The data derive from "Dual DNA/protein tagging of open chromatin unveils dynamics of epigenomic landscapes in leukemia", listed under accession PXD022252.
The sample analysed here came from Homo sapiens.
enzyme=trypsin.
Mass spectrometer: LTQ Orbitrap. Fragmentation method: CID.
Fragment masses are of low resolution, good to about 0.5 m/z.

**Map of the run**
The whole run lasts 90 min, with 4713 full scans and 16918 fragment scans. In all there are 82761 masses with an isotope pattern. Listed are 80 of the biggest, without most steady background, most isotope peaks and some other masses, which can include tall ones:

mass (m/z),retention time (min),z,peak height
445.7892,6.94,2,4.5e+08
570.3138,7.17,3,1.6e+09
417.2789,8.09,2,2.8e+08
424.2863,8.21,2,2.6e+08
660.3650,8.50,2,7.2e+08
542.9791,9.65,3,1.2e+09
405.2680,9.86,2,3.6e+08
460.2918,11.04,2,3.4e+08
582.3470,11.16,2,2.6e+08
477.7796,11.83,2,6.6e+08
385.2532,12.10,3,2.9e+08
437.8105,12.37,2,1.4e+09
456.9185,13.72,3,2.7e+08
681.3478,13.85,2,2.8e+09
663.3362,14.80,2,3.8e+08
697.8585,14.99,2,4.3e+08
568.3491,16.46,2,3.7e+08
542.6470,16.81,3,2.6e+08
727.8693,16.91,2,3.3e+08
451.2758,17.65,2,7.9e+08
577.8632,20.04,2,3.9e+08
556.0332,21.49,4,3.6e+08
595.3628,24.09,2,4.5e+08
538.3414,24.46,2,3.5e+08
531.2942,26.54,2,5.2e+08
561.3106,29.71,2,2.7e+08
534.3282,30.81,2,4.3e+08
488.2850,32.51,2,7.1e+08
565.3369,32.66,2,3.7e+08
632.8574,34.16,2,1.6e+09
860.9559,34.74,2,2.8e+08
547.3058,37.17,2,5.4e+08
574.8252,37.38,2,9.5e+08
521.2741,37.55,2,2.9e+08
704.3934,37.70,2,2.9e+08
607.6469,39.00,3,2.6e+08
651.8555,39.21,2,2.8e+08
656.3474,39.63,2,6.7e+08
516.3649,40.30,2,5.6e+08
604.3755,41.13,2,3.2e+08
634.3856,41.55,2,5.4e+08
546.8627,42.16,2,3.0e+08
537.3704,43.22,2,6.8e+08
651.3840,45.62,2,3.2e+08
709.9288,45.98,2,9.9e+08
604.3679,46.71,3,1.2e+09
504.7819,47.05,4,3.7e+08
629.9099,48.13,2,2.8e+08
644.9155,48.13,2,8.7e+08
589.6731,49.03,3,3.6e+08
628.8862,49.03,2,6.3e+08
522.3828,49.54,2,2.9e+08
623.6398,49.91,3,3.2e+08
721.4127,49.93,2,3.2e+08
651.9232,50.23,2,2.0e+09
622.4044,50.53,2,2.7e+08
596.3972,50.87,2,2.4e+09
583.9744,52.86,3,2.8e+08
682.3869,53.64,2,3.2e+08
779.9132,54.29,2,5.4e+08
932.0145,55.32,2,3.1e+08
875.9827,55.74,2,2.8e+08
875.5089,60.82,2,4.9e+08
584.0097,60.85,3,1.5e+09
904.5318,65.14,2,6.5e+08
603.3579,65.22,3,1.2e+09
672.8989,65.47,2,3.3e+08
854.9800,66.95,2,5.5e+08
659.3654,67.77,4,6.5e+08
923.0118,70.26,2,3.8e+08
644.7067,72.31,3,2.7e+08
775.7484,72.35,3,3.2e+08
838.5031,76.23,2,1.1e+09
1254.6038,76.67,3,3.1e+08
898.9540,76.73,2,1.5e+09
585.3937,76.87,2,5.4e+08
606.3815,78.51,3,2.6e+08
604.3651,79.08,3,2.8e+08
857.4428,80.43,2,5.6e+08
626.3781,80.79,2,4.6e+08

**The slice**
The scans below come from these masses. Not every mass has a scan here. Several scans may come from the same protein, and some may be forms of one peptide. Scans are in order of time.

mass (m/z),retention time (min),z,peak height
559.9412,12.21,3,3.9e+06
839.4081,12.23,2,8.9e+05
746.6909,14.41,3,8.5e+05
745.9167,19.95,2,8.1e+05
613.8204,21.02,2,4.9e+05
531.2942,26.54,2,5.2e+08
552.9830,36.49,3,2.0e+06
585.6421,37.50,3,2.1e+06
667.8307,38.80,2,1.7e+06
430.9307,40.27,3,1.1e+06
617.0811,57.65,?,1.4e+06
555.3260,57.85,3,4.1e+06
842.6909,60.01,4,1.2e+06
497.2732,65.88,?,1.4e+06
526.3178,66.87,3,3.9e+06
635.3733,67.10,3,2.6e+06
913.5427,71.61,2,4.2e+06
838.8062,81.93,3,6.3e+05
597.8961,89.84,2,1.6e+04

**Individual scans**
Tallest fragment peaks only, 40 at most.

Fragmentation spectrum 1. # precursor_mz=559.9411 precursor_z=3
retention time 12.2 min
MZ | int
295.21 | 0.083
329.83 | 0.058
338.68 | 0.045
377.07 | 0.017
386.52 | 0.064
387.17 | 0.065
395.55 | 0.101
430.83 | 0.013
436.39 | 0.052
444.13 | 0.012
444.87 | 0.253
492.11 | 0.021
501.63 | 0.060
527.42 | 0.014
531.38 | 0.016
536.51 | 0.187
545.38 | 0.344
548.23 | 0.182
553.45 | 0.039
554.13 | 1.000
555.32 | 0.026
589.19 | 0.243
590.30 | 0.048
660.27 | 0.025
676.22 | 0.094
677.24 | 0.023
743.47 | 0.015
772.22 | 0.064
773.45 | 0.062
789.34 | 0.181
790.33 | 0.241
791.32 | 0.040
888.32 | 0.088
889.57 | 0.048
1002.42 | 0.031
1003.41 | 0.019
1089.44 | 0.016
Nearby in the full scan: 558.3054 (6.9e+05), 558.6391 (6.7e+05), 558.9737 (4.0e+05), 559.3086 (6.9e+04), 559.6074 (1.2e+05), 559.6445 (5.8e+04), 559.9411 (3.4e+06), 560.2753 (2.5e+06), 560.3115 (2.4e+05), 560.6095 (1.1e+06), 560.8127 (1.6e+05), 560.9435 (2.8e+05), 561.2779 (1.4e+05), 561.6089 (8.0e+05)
Fragment matches:
  377.07 y3
  492.11 y4
  589.19 y5
  295.21 y5++
  676.22 y6
  338.68 y6++
  790.33 y7
  395.55 y7++
  660.27 b4
  789.34 b5
  888.32 b6
  444.87 b6++
  1002.42 b7
  1089.44 b8
  772.22 y7-H2O
  536.51 b8-H2O++
  545.38 b8++ or b3
  554.13 prec-H2O+++
  590.30 y5 13C
  677.24 y6 13C
  791.32 y7 13C
  1003.41 b7 13C
Suggested sequence: [TMT6plex]-TLTDEVNSPDSDR - very strong, 99%
Source protein: SWI/SNF complex subunit SMARCC2 (SMARCC2, Q8TAQ2)

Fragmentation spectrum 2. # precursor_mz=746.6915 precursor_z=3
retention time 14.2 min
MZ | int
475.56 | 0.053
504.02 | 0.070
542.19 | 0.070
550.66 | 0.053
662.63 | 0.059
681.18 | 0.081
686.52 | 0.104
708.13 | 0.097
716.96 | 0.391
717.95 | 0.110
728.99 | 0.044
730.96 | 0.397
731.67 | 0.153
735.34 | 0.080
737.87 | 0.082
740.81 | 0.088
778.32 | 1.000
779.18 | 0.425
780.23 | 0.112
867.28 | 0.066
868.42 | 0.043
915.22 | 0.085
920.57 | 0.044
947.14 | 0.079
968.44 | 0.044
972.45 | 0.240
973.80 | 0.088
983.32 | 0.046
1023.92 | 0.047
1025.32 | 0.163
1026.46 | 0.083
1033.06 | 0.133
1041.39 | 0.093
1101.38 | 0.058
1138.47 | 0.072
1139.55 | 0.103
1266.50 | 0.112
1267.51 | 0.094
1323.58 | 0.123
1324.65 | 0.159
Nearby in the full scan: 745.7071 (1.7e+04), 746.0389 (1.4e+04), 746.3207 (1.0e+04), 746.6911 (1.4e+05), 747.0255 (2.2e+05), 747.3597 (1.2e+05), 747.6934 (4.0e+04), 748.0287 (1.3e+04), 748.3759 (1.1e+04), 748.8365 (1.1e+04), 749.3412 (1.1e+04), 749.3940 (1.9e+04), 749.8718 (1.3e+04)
Fragment matches:
  681.18 y6
  778.32 y7
  915.22 y8
  972.45 y9
  550.66 y10++
  686.52 y13++
  947.14 y17++
  867.28 b5
  968.44 b6
  1025.32 b7
  1138.47 b8
  1266.50 b9
  1323.58 b10
  730.96 b11++
  740.81 prec-H2O+++
  779.18 y7 13C
  868.42 b5 13C
  1026.46 b7 13C
  1267.51 b9 13C
Suggested sequence: [TMT6plex]-DTYEETGLQGHPSQFSGR - very strong, 99%
Source protein: Ribonuclease P protein subunit p40 (RPP40, O75818)

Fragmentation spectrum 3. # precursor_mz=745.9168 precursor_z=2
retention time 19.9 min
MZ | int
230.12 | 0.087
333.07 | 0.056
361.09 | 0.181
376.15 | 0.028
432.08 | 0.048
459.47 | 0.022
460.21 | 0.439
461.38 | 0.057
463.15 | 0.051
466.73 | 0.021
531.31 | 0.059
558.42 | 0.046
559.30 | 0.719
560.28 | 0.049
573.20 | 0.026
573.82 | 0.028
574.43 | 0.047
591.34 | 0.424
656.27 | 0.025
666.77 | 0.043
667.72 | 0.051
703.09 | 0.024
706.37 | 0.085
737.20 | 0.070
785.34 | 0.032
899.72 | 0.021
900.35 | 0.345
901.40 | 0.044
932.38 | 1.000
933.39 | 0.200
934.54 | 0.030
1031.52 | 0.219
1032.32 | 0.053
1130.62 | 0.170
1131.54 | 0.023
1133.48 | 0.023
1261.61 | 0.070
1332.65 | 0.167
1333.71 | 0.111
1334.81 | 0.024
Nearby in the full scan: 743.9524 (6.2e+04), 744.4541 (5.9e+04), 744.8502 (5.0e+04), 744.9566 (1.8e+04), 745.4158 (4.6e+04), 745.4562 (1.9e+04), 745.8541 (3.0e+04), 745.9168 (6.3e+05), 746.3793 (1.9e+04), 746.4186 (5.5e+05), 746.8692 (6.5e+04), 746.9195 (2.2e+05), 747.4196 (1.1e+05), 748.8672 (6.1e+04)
Fragment matches:
  376.15 y1
  463.15 y2
  591.34 y3
  706.37 y4
  932.38 y6
  466.73 y6++
  1031.52 y7
  1130.62 y8
  361.09 b1
  460.21 b2
  559.30 b3
  656.27 b4
  785.34 b5
  900.35 b6
  574.43 y3-NH3
  333.07 a1
  531.31 a3
  461.38 b2 13C
  560.28 b3 13C
  901.40 b6 13C
  933.39 y6 13C
  1131.54 y8 13C
Suggested sequence: [TMT6plex]-MVVPEDQSK[TMT6plex] - very strong, 99%
Source protein: Nuclear receptor coactivator 6 (NCOA6, Q14686)

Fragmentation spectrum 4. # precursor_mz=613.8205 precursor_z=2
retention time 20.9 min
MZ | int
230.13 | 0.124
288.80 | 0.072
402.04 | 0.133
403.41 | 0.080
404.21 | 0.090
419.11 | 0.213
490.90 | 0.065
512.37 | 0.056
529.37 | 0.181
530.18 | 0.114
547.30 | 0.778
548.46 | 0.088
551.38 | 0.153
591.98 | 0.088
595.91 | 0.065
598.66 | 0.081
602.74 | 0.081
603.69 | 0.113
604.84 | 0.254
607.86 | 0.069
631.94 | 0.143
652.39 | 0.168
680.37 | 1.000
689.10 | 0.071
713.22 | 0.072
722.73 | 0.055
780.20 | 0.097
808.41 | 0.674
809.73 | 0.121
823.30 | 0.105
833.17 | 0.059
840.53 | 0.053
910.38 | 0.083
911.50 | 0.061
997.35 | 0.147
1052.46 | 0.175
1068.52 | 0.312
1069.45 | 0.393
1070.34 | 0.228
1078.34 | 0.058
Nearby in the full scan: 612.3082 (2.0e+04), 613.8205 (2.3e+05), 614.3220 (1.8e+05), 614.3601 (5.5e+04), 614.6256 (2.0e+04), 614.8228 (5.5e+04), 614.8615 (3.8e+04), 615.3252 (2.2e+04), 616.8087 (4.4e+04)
Fragment matches:
  419.11 y3
  547.30 y4
  823.30 y6
  910.38 y7
  404.21 b2
  551.38 b3
  680.37 b4
  808.41 b5
  1052.46 b7
  403.41 y6-H2O++
  604.84 prec-H2O++
  548.46 y4 13C
  911.50 y7 13C
Suggested sequence: [TMT6plex]-SSFEQPFR - very strong, 99%
Source protein: Zinc finger protein 148 (ZNF148, Q9UQR1)

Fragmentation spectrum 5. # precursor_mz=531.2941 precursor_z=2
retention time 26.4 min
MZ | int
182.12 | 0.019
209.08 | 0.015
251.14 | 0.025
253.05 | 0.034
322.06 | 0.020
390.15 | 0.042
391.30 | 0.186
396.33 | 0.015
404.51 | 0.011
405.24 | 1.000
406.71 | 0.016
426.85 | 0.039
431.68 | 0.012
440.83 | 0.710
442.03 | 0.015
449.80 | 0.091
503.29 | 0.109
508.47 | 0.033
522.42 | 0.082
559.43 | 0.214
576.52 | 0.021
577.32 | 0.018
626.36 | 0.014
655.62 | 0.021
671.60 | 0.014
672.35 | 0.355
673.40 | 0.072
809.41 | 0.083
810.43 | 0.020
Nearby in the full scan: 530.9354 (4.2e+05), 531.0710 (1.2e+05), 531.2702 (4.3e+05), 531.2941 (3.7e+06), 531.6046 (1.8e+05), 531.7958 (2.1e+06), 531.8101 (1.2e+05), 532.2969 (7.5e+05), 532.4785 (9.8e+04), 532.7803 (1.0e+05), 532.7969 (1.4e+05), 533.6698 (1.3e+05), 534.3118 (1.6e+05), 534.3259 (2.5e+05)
Fragment matches:
  182.12 y1
  253.05 y2
  390.15 y3
  503.29 y4
  559.43 b3
  672.35 b4
  809.41 b5
  405.24 b5++
  440.83 b6++
  522.42 prec-H2O++
  673.40 b4 13C
  810.43 b5 13C
Suggested sequence: [TMT6plex]-LSELHAY - very strong, 98%
Source protein: Hemoglobin subunit zeta (HBZ, P02008) (or a close relative)

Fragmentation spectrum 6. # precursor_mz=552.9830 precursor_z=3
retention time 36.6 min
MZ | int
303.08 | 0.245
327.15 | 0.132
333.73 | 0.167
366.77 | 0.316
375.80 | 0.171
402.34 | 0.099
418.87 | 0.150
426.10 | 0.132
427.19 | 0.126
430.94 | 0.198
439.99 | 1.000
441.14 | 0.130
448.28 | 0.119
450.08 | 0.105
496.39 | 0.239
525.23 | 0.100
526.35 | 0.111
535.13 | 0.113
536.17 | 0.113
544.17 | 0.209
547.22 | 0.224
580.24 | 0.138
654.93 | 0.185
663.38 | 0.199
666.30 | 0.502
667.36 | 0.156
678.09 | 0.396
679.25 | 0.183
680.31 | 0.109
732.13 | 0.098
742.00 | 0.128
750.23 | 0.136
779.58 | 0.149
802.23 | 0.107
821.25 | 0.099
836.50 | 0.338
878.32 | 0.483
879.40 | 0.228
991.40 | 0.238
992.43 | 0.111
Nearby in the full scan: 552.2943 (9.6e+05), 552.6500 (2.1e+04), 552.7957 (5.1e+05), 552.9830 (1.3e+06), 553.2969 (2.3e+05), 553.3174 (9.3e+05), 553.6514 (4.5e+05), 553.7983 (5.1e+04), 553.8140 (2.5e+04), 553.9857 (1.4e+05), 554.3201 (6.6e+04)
Fragment matches:
  303.08 y2
  666.30 y5
  333.73 y5++
  779.58 y6
  836.50 y7
  418.87 y7++
  448.28 b2
  535.13 b3
  663.38 b4
  750.23 b5
  821.25 b6
  878.32 b7
  991.40 b8
  496.39 b8++
  678.09 b11++
  742.00 b12++
  402.34 b6-H2O++
  439.99 y3 or b7++
  547.22 prec-H2O+++
  667.36 y5 13C
  879.40 b7 13C
  992.43 b8 13C
Suggested sequence: [TMT6plex]-AFSQSAGLILHQR - very strong, 99%
Source protein: Zinc finger protein with KRAB and SCAN domains 8 (ZKSCAN8, Q15776)

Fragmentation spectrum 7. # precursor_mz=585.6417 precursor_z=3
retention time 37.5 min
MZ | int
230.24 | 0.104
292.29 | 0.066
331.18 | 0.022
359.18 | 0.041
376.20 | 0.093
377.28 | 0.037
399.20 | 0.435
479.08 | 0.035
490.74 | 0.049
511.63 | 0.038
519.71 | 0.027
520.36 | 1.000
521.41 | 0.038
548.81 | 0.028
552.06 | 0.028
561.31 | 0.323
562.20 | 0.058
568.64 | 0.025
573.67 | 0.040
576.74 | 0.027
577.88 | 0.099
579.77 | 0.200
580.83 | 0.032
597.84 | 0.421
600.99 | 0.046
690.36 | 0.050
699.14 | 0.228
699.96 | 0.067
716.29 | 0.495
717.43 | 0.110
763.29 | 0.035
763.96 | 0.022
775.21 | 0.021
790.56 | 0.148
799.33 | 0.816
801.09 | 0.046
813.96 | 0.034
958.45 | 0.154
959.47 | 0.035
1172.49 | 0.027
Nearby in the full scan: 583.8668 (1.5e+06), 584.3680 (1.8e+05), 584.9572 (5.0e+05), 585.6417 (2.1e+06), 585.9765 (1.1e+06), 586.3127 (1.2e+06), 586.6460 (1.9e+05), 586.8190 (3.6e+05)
Fragment matches:
  376.20 y1
  561.31 y3
  399.20 y5++
  520.36 y7++
  577.88 y8++
  699.14 y10++
  716.29 b4
  958.45 b6
  597.84 b8++
  331.18 a1
  579.77 prec-H2O+++
  562.20 y3 13C
  717.43 b4 13C
  959.47 b6 13C
Suggested sequence: [TMT6plex]-ELEDLEVDGQK[TMT6plex] plus a sodium ion in place of a proton (+21.982 Da), site not determined - strong, 90%
Source protein: RNA cytosine C(5)-methyltransferase NSUN2 (NSUN2, Q08J23)

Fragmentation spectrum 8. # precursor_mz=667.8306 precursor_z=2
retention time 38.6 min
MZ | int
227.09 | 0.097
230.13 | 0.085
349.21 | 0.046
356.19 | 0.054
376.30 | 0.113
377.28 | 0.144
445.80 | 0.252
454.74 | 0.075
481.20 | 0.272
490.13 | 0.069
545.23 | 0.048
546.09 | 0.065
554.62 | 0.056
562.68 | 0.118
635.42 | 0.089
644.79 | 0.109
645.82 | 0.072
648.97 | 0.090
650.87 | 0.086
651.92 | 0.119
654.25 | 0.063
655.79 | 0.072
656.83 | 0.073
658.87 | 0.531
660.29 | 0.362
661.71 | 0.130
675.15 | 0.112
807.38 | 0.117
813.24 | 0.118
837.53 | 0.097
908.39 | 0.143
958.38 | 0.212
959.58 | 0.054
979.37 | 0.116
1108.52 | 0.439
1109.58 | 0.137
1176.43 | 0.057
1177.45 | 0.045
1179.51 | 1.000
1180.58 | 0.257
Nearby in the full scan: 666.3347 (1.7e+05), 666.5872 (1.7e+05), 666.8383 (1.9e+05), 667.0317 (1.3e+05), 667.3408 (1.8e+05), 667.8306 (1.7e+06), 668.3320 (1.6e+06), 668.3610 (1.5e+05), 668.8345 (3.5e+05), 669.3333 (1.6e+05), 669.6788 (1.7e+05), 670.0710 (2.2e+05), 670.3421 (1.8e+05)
Fragment matches:
  227.09 y2
  356.19 y3
  675.15 y6
  958.38 y9
  377.28 b1
  545.23 b3
  660.29 b4
  807.38 b5
  908.39 b6
  979.37 b7
  1108.52 b8
  1179.51 b9
  349.21 a1
  658.87 prec-H2O++
  1109.58 b8 13C
  1180.58 b9 13C
Suggested sequence: [TMT6plex]-FPADFTAEAH - very strong, 99%
Source protein: Hemoglobin subunit zeta (HBZ, P02008) (or a close relative)

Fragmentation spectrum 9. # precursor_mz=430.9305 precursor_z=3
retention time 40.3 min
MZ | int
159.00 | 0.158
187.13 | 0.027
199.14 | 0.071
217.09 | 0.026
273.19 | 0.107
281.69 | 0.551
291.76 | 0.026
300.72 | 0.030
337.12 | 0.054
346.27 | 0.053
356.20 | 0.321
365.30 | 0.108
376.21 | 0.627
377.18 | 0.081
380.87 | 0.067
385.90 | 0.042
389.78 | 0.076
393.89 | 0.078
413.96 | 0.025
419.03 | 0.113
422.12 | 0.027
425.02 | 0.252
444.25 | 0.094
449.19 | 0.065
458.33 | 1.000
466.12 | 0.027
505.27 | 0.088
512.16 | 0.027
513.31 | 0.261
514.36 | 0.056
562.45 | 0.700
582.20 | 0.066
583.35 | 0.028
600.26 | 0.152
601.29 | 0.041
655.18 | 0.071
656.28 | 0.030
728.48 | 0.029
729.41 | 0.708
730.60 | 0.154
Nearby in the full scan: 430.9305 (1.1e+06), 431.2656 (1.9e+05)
Fragment matches:
  376.21 y1
  562.45 y2
  281.69 y2++
  346.27 y3++
  389.78 y4++
  513.31 b3
  600.26 b4
  300.72 b4++
  729.41 b5
  365.30 b5++
  458.33 b6++
  291.76 b4-H2O++
  356.20 b5-H2O++
  449.19 b6-H2O++
  273.19 a1
  425.02 prec-H2O+++
  159.00 Imm-W
  377.18 y1 13C
  514.36 b3 13C
  601.29 b4 13C
  730.60 b5 13C
Suggested sequence: [TMT6plex]-ALVSEWK[TMT6plex] - very strong, 99%
Source protein: DNA damage-binding protein 1 (DDB1, Q16531)

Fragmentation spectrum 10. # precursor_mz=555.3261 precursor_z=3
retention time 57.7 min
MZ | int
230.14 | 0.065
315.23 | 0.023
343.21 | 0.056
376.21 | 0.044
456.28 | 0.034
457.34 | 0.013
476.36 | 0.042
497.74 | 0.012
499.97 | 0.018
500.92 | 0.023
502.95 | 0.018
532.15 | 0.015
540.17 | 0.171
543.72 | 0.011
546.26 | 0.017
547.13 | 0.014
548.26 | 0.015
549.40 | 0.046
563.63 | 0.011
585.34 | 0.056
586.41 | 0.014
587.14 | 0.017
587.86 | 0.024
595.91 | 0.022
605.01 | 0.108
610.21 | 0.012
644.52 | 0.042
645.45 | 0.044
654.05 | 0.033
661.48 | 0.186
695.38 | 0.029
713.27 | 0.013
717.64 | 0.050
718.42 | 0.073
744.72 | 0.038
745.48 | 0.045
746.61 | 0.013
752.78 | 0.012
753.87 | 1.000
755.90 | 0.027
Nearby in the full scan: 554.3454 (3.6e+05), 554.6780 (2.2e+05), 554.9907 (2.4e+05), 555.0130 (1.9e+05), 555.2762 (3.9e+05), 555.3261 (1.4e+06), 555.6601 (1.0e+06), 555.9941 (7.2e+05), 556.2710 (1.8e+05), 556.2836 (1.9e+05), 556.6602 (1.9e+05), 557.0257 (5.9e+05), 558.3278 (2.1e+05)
Fragment matches: none made
Suggested sequence: unknown

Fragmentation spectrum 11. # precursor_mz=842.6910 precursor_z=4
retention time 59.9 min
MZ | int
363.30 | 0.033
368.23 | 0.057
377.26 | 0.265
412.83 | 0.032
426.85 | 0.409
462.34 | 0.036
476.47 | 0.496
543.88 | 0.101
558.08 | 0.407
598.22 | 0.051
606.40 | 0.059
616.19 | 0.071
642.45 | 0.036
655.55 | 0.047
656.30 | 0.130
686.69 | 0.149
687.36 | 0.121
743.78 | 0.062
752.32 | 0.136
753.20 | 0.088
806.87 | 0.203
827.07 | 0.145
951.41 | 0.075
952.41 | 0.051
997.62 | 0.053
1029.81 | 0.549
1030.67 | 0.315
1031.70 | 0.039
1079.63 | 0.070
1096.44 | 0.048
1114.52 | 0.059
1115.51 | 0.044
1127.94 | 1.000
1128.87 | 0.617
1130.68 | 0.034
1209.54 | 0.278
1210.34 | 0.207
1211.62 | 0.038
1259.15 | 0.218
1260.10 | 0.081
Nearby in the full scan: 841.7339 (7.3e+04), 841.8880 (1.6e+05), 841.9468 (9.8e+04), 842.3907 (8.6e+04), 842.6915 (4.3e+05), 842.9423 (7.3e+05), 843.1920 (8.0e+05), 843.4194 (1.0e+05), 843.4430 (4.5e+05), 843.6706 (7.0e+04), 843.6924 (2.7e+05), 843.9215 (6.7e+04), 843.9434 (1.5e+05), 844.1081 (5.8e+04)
Fragment matches:
  1029.81 y15++
  686.69 y15+++
  1127.94 y17++
  752.32 y17+++
  1209.54 y18++
  1259.15 y19++
  616.19 b4
  377.26 b5++
  426.85 b6++
  951.41 b7
  476.47 b7++
  1114.52 b8
  558.08 b8++
  1211.62 b9
  606.40 b9++
  656.30 b10++
  598.22 b4-H2O
  1096.44 b8-H2O
  1115.51 b8 13C
Suggested sequence: [TMT6plex]-NNASHVVYPVPGNLEEEEWVRPVM[Oxidation]K[TMT6plex] - strong, 90%
Source protein: SWI/SNF complex subunit SMARCC2 (SMARCC2, Q8TAQ2)

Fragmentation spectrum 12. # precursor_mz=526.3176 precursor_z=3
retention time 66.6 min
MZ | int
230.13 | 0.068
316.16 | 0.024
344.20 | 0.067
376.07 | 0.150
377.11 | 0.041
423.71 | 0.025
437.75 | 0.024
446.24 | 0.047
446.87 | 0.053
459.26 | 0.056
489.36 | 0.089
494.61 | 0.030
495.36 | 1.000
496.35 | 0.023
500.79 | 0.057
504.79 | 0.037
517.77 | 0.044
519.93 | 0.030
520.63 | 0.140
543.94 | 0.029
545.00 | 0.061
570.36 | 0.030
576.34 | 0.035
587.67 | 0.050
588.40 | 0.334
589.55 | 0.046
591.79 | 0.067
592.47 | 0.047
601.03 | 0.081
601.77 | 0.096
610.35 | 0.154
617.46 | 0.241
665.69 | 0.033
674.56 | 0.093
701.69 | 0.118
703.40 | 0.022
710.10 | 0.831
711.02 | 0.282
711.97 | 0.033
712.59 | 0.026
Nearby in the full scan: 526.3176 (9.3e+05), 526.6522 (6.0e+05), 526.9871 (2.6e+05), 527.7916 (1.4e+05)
Fragment matches:
  376.07 y1
  489.36 y2
  588.40 y3
  504.79 y7++
  617.46 y9++
  344.20 b1
  495.36 b7++
  601.77 b9++
  570.36 y3-H2O
  316.16 a1
  520.63 prec-H2O+++
  377.11 y1 13C
  589.55 y3 13C
Suggested sequence: [TMT6plex]-NPQAVLDVLK[TMT6plex] with a sodium ion in place of a proton (+21.982 Da) (unlocalised) - strong, 90%
Source protein: Serine/threonine-protein kinase PAK 2 (PAK2, Q13177) (or a close relative)

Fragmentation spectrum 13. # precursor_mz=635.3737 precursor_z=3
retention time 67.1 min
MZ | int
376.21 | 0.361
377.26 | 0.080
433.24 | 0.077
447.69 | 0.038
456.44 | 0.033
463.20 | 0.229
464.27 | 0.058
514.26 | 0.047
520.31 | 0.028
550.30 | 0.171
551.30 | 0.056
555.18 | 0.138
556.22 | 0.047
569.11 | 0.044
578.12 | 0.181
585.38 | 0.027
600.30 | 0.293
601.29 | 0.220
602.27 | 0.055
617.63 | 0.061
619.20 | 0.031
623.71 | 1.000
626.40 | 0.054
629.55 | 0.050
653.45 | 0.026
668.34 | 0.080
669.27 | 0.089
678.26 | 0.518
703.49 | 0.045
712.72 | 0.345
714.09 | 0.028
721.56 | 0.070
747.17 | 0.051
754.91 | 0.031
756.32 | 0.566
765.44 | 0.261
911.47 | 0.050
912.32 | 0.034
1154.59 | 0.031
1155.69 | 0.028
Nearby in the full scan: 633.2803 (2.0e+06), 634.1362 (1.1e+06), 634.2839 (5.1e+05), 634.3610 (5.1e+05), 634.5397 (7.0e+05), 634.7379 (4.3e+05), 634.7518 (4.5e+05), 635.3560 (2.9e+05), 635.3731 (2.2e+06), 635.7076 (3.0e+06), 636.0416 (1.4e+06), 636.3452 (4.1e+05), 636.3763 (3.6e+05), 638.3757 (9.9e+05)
Fragment matches:
  376.21 y1
  463.20 y2
  550.30 y3
  433.24 y6++
  600.30 b4
  911.47 b7
  456.44 b7++
  520.31 b8++
  1154.59 b9
  578.12 b9++
  678.26 b11++
  721.56 b12++
  619.20 y4-H2O
  756.32 b13-H2O++
  377.26 y1 13C
  464.27 y2 13C
  551.30 y3 13C
  912.32 b7 13C
  1155.69 b9 13C
Suggested sequence: [TMT6plex]-ASVIPTLQDLSSSK[TMT6plex] - very strong, 99%
Source protein: Nuclear receptor coactivator 6 (NCOA6, Q14686)

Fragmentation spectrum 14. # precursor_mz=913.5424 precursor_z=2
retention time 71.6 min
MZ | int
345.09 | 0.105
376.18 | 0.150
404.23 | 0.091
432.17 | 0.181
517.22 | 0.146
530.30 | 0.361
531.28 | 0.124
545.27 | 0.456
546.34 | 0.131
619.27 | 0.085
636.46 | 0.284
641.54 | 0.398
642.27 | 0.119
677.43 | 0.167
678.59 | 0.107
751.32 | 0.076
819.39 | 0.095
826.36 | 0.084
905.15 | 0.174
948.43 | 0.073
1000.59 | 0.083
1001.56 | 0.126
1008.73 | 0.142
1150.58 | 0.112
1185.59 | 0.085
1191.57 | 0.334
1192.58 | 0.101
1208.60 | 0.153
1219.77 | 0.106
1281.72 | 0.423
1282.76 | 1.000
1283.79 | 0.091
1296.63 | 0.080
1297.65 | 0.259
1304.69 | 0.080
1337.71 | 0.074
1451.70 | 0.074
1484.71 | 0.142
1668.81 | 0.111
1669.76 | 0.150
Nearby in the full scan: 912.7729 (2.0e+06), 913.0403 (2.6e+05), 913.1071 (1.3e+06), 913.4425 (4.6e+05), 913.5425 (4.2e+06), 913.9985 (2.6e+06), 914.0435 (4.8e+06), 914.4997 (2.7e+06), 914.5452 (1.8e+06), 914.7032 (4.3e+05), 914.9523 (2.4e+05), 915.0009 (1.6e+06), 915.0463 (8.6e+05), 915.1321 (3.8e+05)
Fragment matches:
  376.18 y1
  530.30 y3
  677.43 y4
  1000.59 y7
  1281.72 y10
  641.54 y10++
  345.09 b1
  432.17 b2
  545.27 b3
  642.27 b4
  826.36 b6
  1296.63 b10
  404.23 a2
  517.22 a3
  531.28 y3 13C
  546.34 b3 13C
Suggested sequence: [TMT6plex]-DSLPPSPLLFPGK[TMT6plex] - very strong, 99%
Source protein: NHL repeat-containing protein 2 (NHLRC2, Q8NBF2)

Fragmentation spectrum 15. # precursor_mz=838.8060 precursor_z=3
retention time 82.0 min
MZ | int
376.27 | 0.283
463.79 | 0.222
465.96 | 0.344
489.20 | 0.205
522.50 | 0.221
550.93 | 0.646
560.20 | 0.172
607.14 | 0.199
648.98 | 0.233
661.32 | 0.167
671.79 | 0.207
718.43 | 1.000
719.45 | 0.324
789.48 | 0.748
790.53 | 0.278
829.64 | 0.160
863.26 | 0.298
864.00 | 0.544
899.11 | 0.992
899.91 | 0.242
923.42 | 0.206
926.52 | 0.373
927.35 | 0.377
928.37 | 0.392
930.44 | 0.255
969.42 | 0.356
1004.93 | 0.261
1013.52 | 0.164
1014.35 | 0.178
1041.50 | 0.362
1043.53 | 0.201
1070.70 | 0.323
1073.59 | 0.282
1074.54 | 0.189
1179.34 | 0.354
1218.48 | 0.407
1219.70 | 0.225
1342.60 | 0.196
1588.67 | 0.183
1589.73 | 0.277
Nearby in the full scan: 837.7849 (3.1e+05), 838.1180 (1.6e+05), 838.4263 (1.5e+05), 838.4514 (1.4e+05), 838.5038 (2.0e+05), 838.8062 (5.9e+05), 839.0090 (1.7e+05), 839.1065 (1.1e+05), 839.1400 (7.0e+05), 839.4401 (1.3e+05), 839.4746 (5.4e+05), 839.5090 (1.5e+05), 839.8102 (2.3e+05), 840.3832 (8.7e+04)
Fragment matches:
  376.27 y1
  489.20 y2
  661.32 y4
  718.43 y5
  789.48 y6
  926.52 y7
  463.79 y7++
  1073.59 y8
  928.37 y16++
  1041.50 y18++
  930.44 b7
  465.96 b7++
  1043.53 b8
  522.50 b8++
  550.93 b9++
  607.14 b10++
  1342.60 b11
  671.79 b11++
  863.26 b14++
  899.11 b15++
  927.35 b16++
  1013.52 b18++
  1004.93 b18-H2O++ or b18-NH3++
  719.45 y5 13C
  790.53 y6 13C
  1074.54 y8 13C
Suggested sequence: [TMT6plex]-GFPEAQALGLEVFHAGTALK[TMT6plex] - very strong, 99%
Source protein: Trifunctional purine biosynthetic protein adenosine-3 (GART, P22102)

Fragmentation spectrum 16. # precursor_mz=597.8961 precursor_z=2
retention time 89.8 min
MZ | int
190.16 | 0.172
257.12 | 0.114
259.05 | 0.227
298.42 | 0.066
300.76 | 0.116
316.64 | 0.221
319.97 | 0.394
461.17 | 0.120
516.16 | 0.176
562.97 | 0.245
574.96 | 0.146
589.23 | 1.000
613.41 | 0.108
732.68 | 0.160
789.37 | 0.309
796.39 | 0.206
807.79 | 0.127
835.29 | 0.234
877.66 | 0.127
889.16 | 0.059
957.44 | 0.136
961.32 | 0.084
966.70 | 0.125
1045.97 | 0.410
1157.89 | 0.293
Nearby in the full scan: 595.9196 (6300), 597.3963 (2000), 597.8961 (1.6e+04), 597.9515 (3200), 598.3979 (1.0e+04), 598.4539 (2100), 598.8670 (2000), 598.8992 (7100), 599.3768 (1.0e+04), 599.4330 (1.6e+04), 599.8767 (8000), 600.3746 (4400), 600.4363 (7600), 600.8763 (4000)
Fragment matches: none made
Suggested sequence: unassigned

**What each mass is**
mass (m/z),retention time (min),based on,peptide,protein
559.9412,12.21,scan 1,[TMT6plex]-TLTDEVNSPDSDR,SMARCC2
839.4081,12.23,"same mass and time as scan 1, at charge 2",[TMT6plex]-TLTDEVNSPDSDR,SMARCC2
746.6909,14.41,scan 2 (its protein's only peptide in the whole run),[TMT6plex]-DTYEETGLQGHPSQFSGR,RPP40 (rests on one peptide)
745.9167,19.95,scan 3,[TMT6plex]-MVVPEDQSK[TMT6plex],NCOA6
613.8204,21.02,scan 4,[TMT6plex]-SSFEQPFR,ZNF148
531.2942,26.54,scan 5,[TMT6plex]-LSELHAY,HBZ (or a close relative)
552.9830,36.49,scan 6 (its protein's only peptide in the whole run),[TMT6plex]-AFSQSAGLILHQR,ZKSCAN8 (rests on one peptide)
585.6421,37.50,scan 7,"[TMT6plex]-ELEDLEVDGQK[TMT6plex] and a sodium ion in place of a proton (+21.982 Da), position not fixed by the fragments",NSUN2
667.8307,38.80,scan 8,[TMT6plex]-FPADFTAEAH,HBZ (or a close relative)
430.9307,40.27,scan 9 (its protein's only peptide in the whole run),[TMT6plex]-ALVSEWK[TMT6plex],DDB1 (rests on one peptide)
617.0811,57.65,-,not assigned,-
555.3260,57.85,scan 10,not assigned,-
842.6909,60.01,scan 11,[TMT6plex]-NNASHVVYPVPGNLEEEEWVRPVM[Oxidation]K[TMT6plex],SMARCC2
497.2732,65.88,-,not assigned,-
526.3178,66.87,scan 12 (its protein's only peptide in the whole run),[TMT6plex]-NPQAVLDVLK[TMT6plex] + a sodium ion in place of a proton (+21.982 Da) (site open),PAK2 (or a close relative) (rests on one peptide)
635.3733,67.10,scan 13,[TMT6plex]-ASVIPTLQDLSSSK[TMT6plex],NCOA6
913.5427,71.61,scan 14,[TMT6plex]-DSLPPSPLLFPGK[TMT6plex],NHLRC2
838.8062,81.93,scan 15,[TMT6plex]-GFPEAQALGLEVFHAGTALK[TMT6plex],GART
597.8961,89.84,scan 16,not assigned,-

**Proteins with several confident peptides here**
- Scans 1 and 11: 2 peptides of SWI/SNF complex subunit SMARCC2 (SMARCC2, Q8TAQ2). These scans cover residues 172-196 and 276-288 of its 1214 residues.
- Scans 3 and 13: 2 peptides of Nuclear receptor coactivator 6 (NCOA6, Q14686). These scans cover residues 1451-1459 and 1528-1541 of its 2063 residues.
- Scans 5 and 8: 2 peptides of Hemoglobin subunit zeta (HBZ, P02008). These scans cover residues 84-90 and 114-123 of its 142 residues.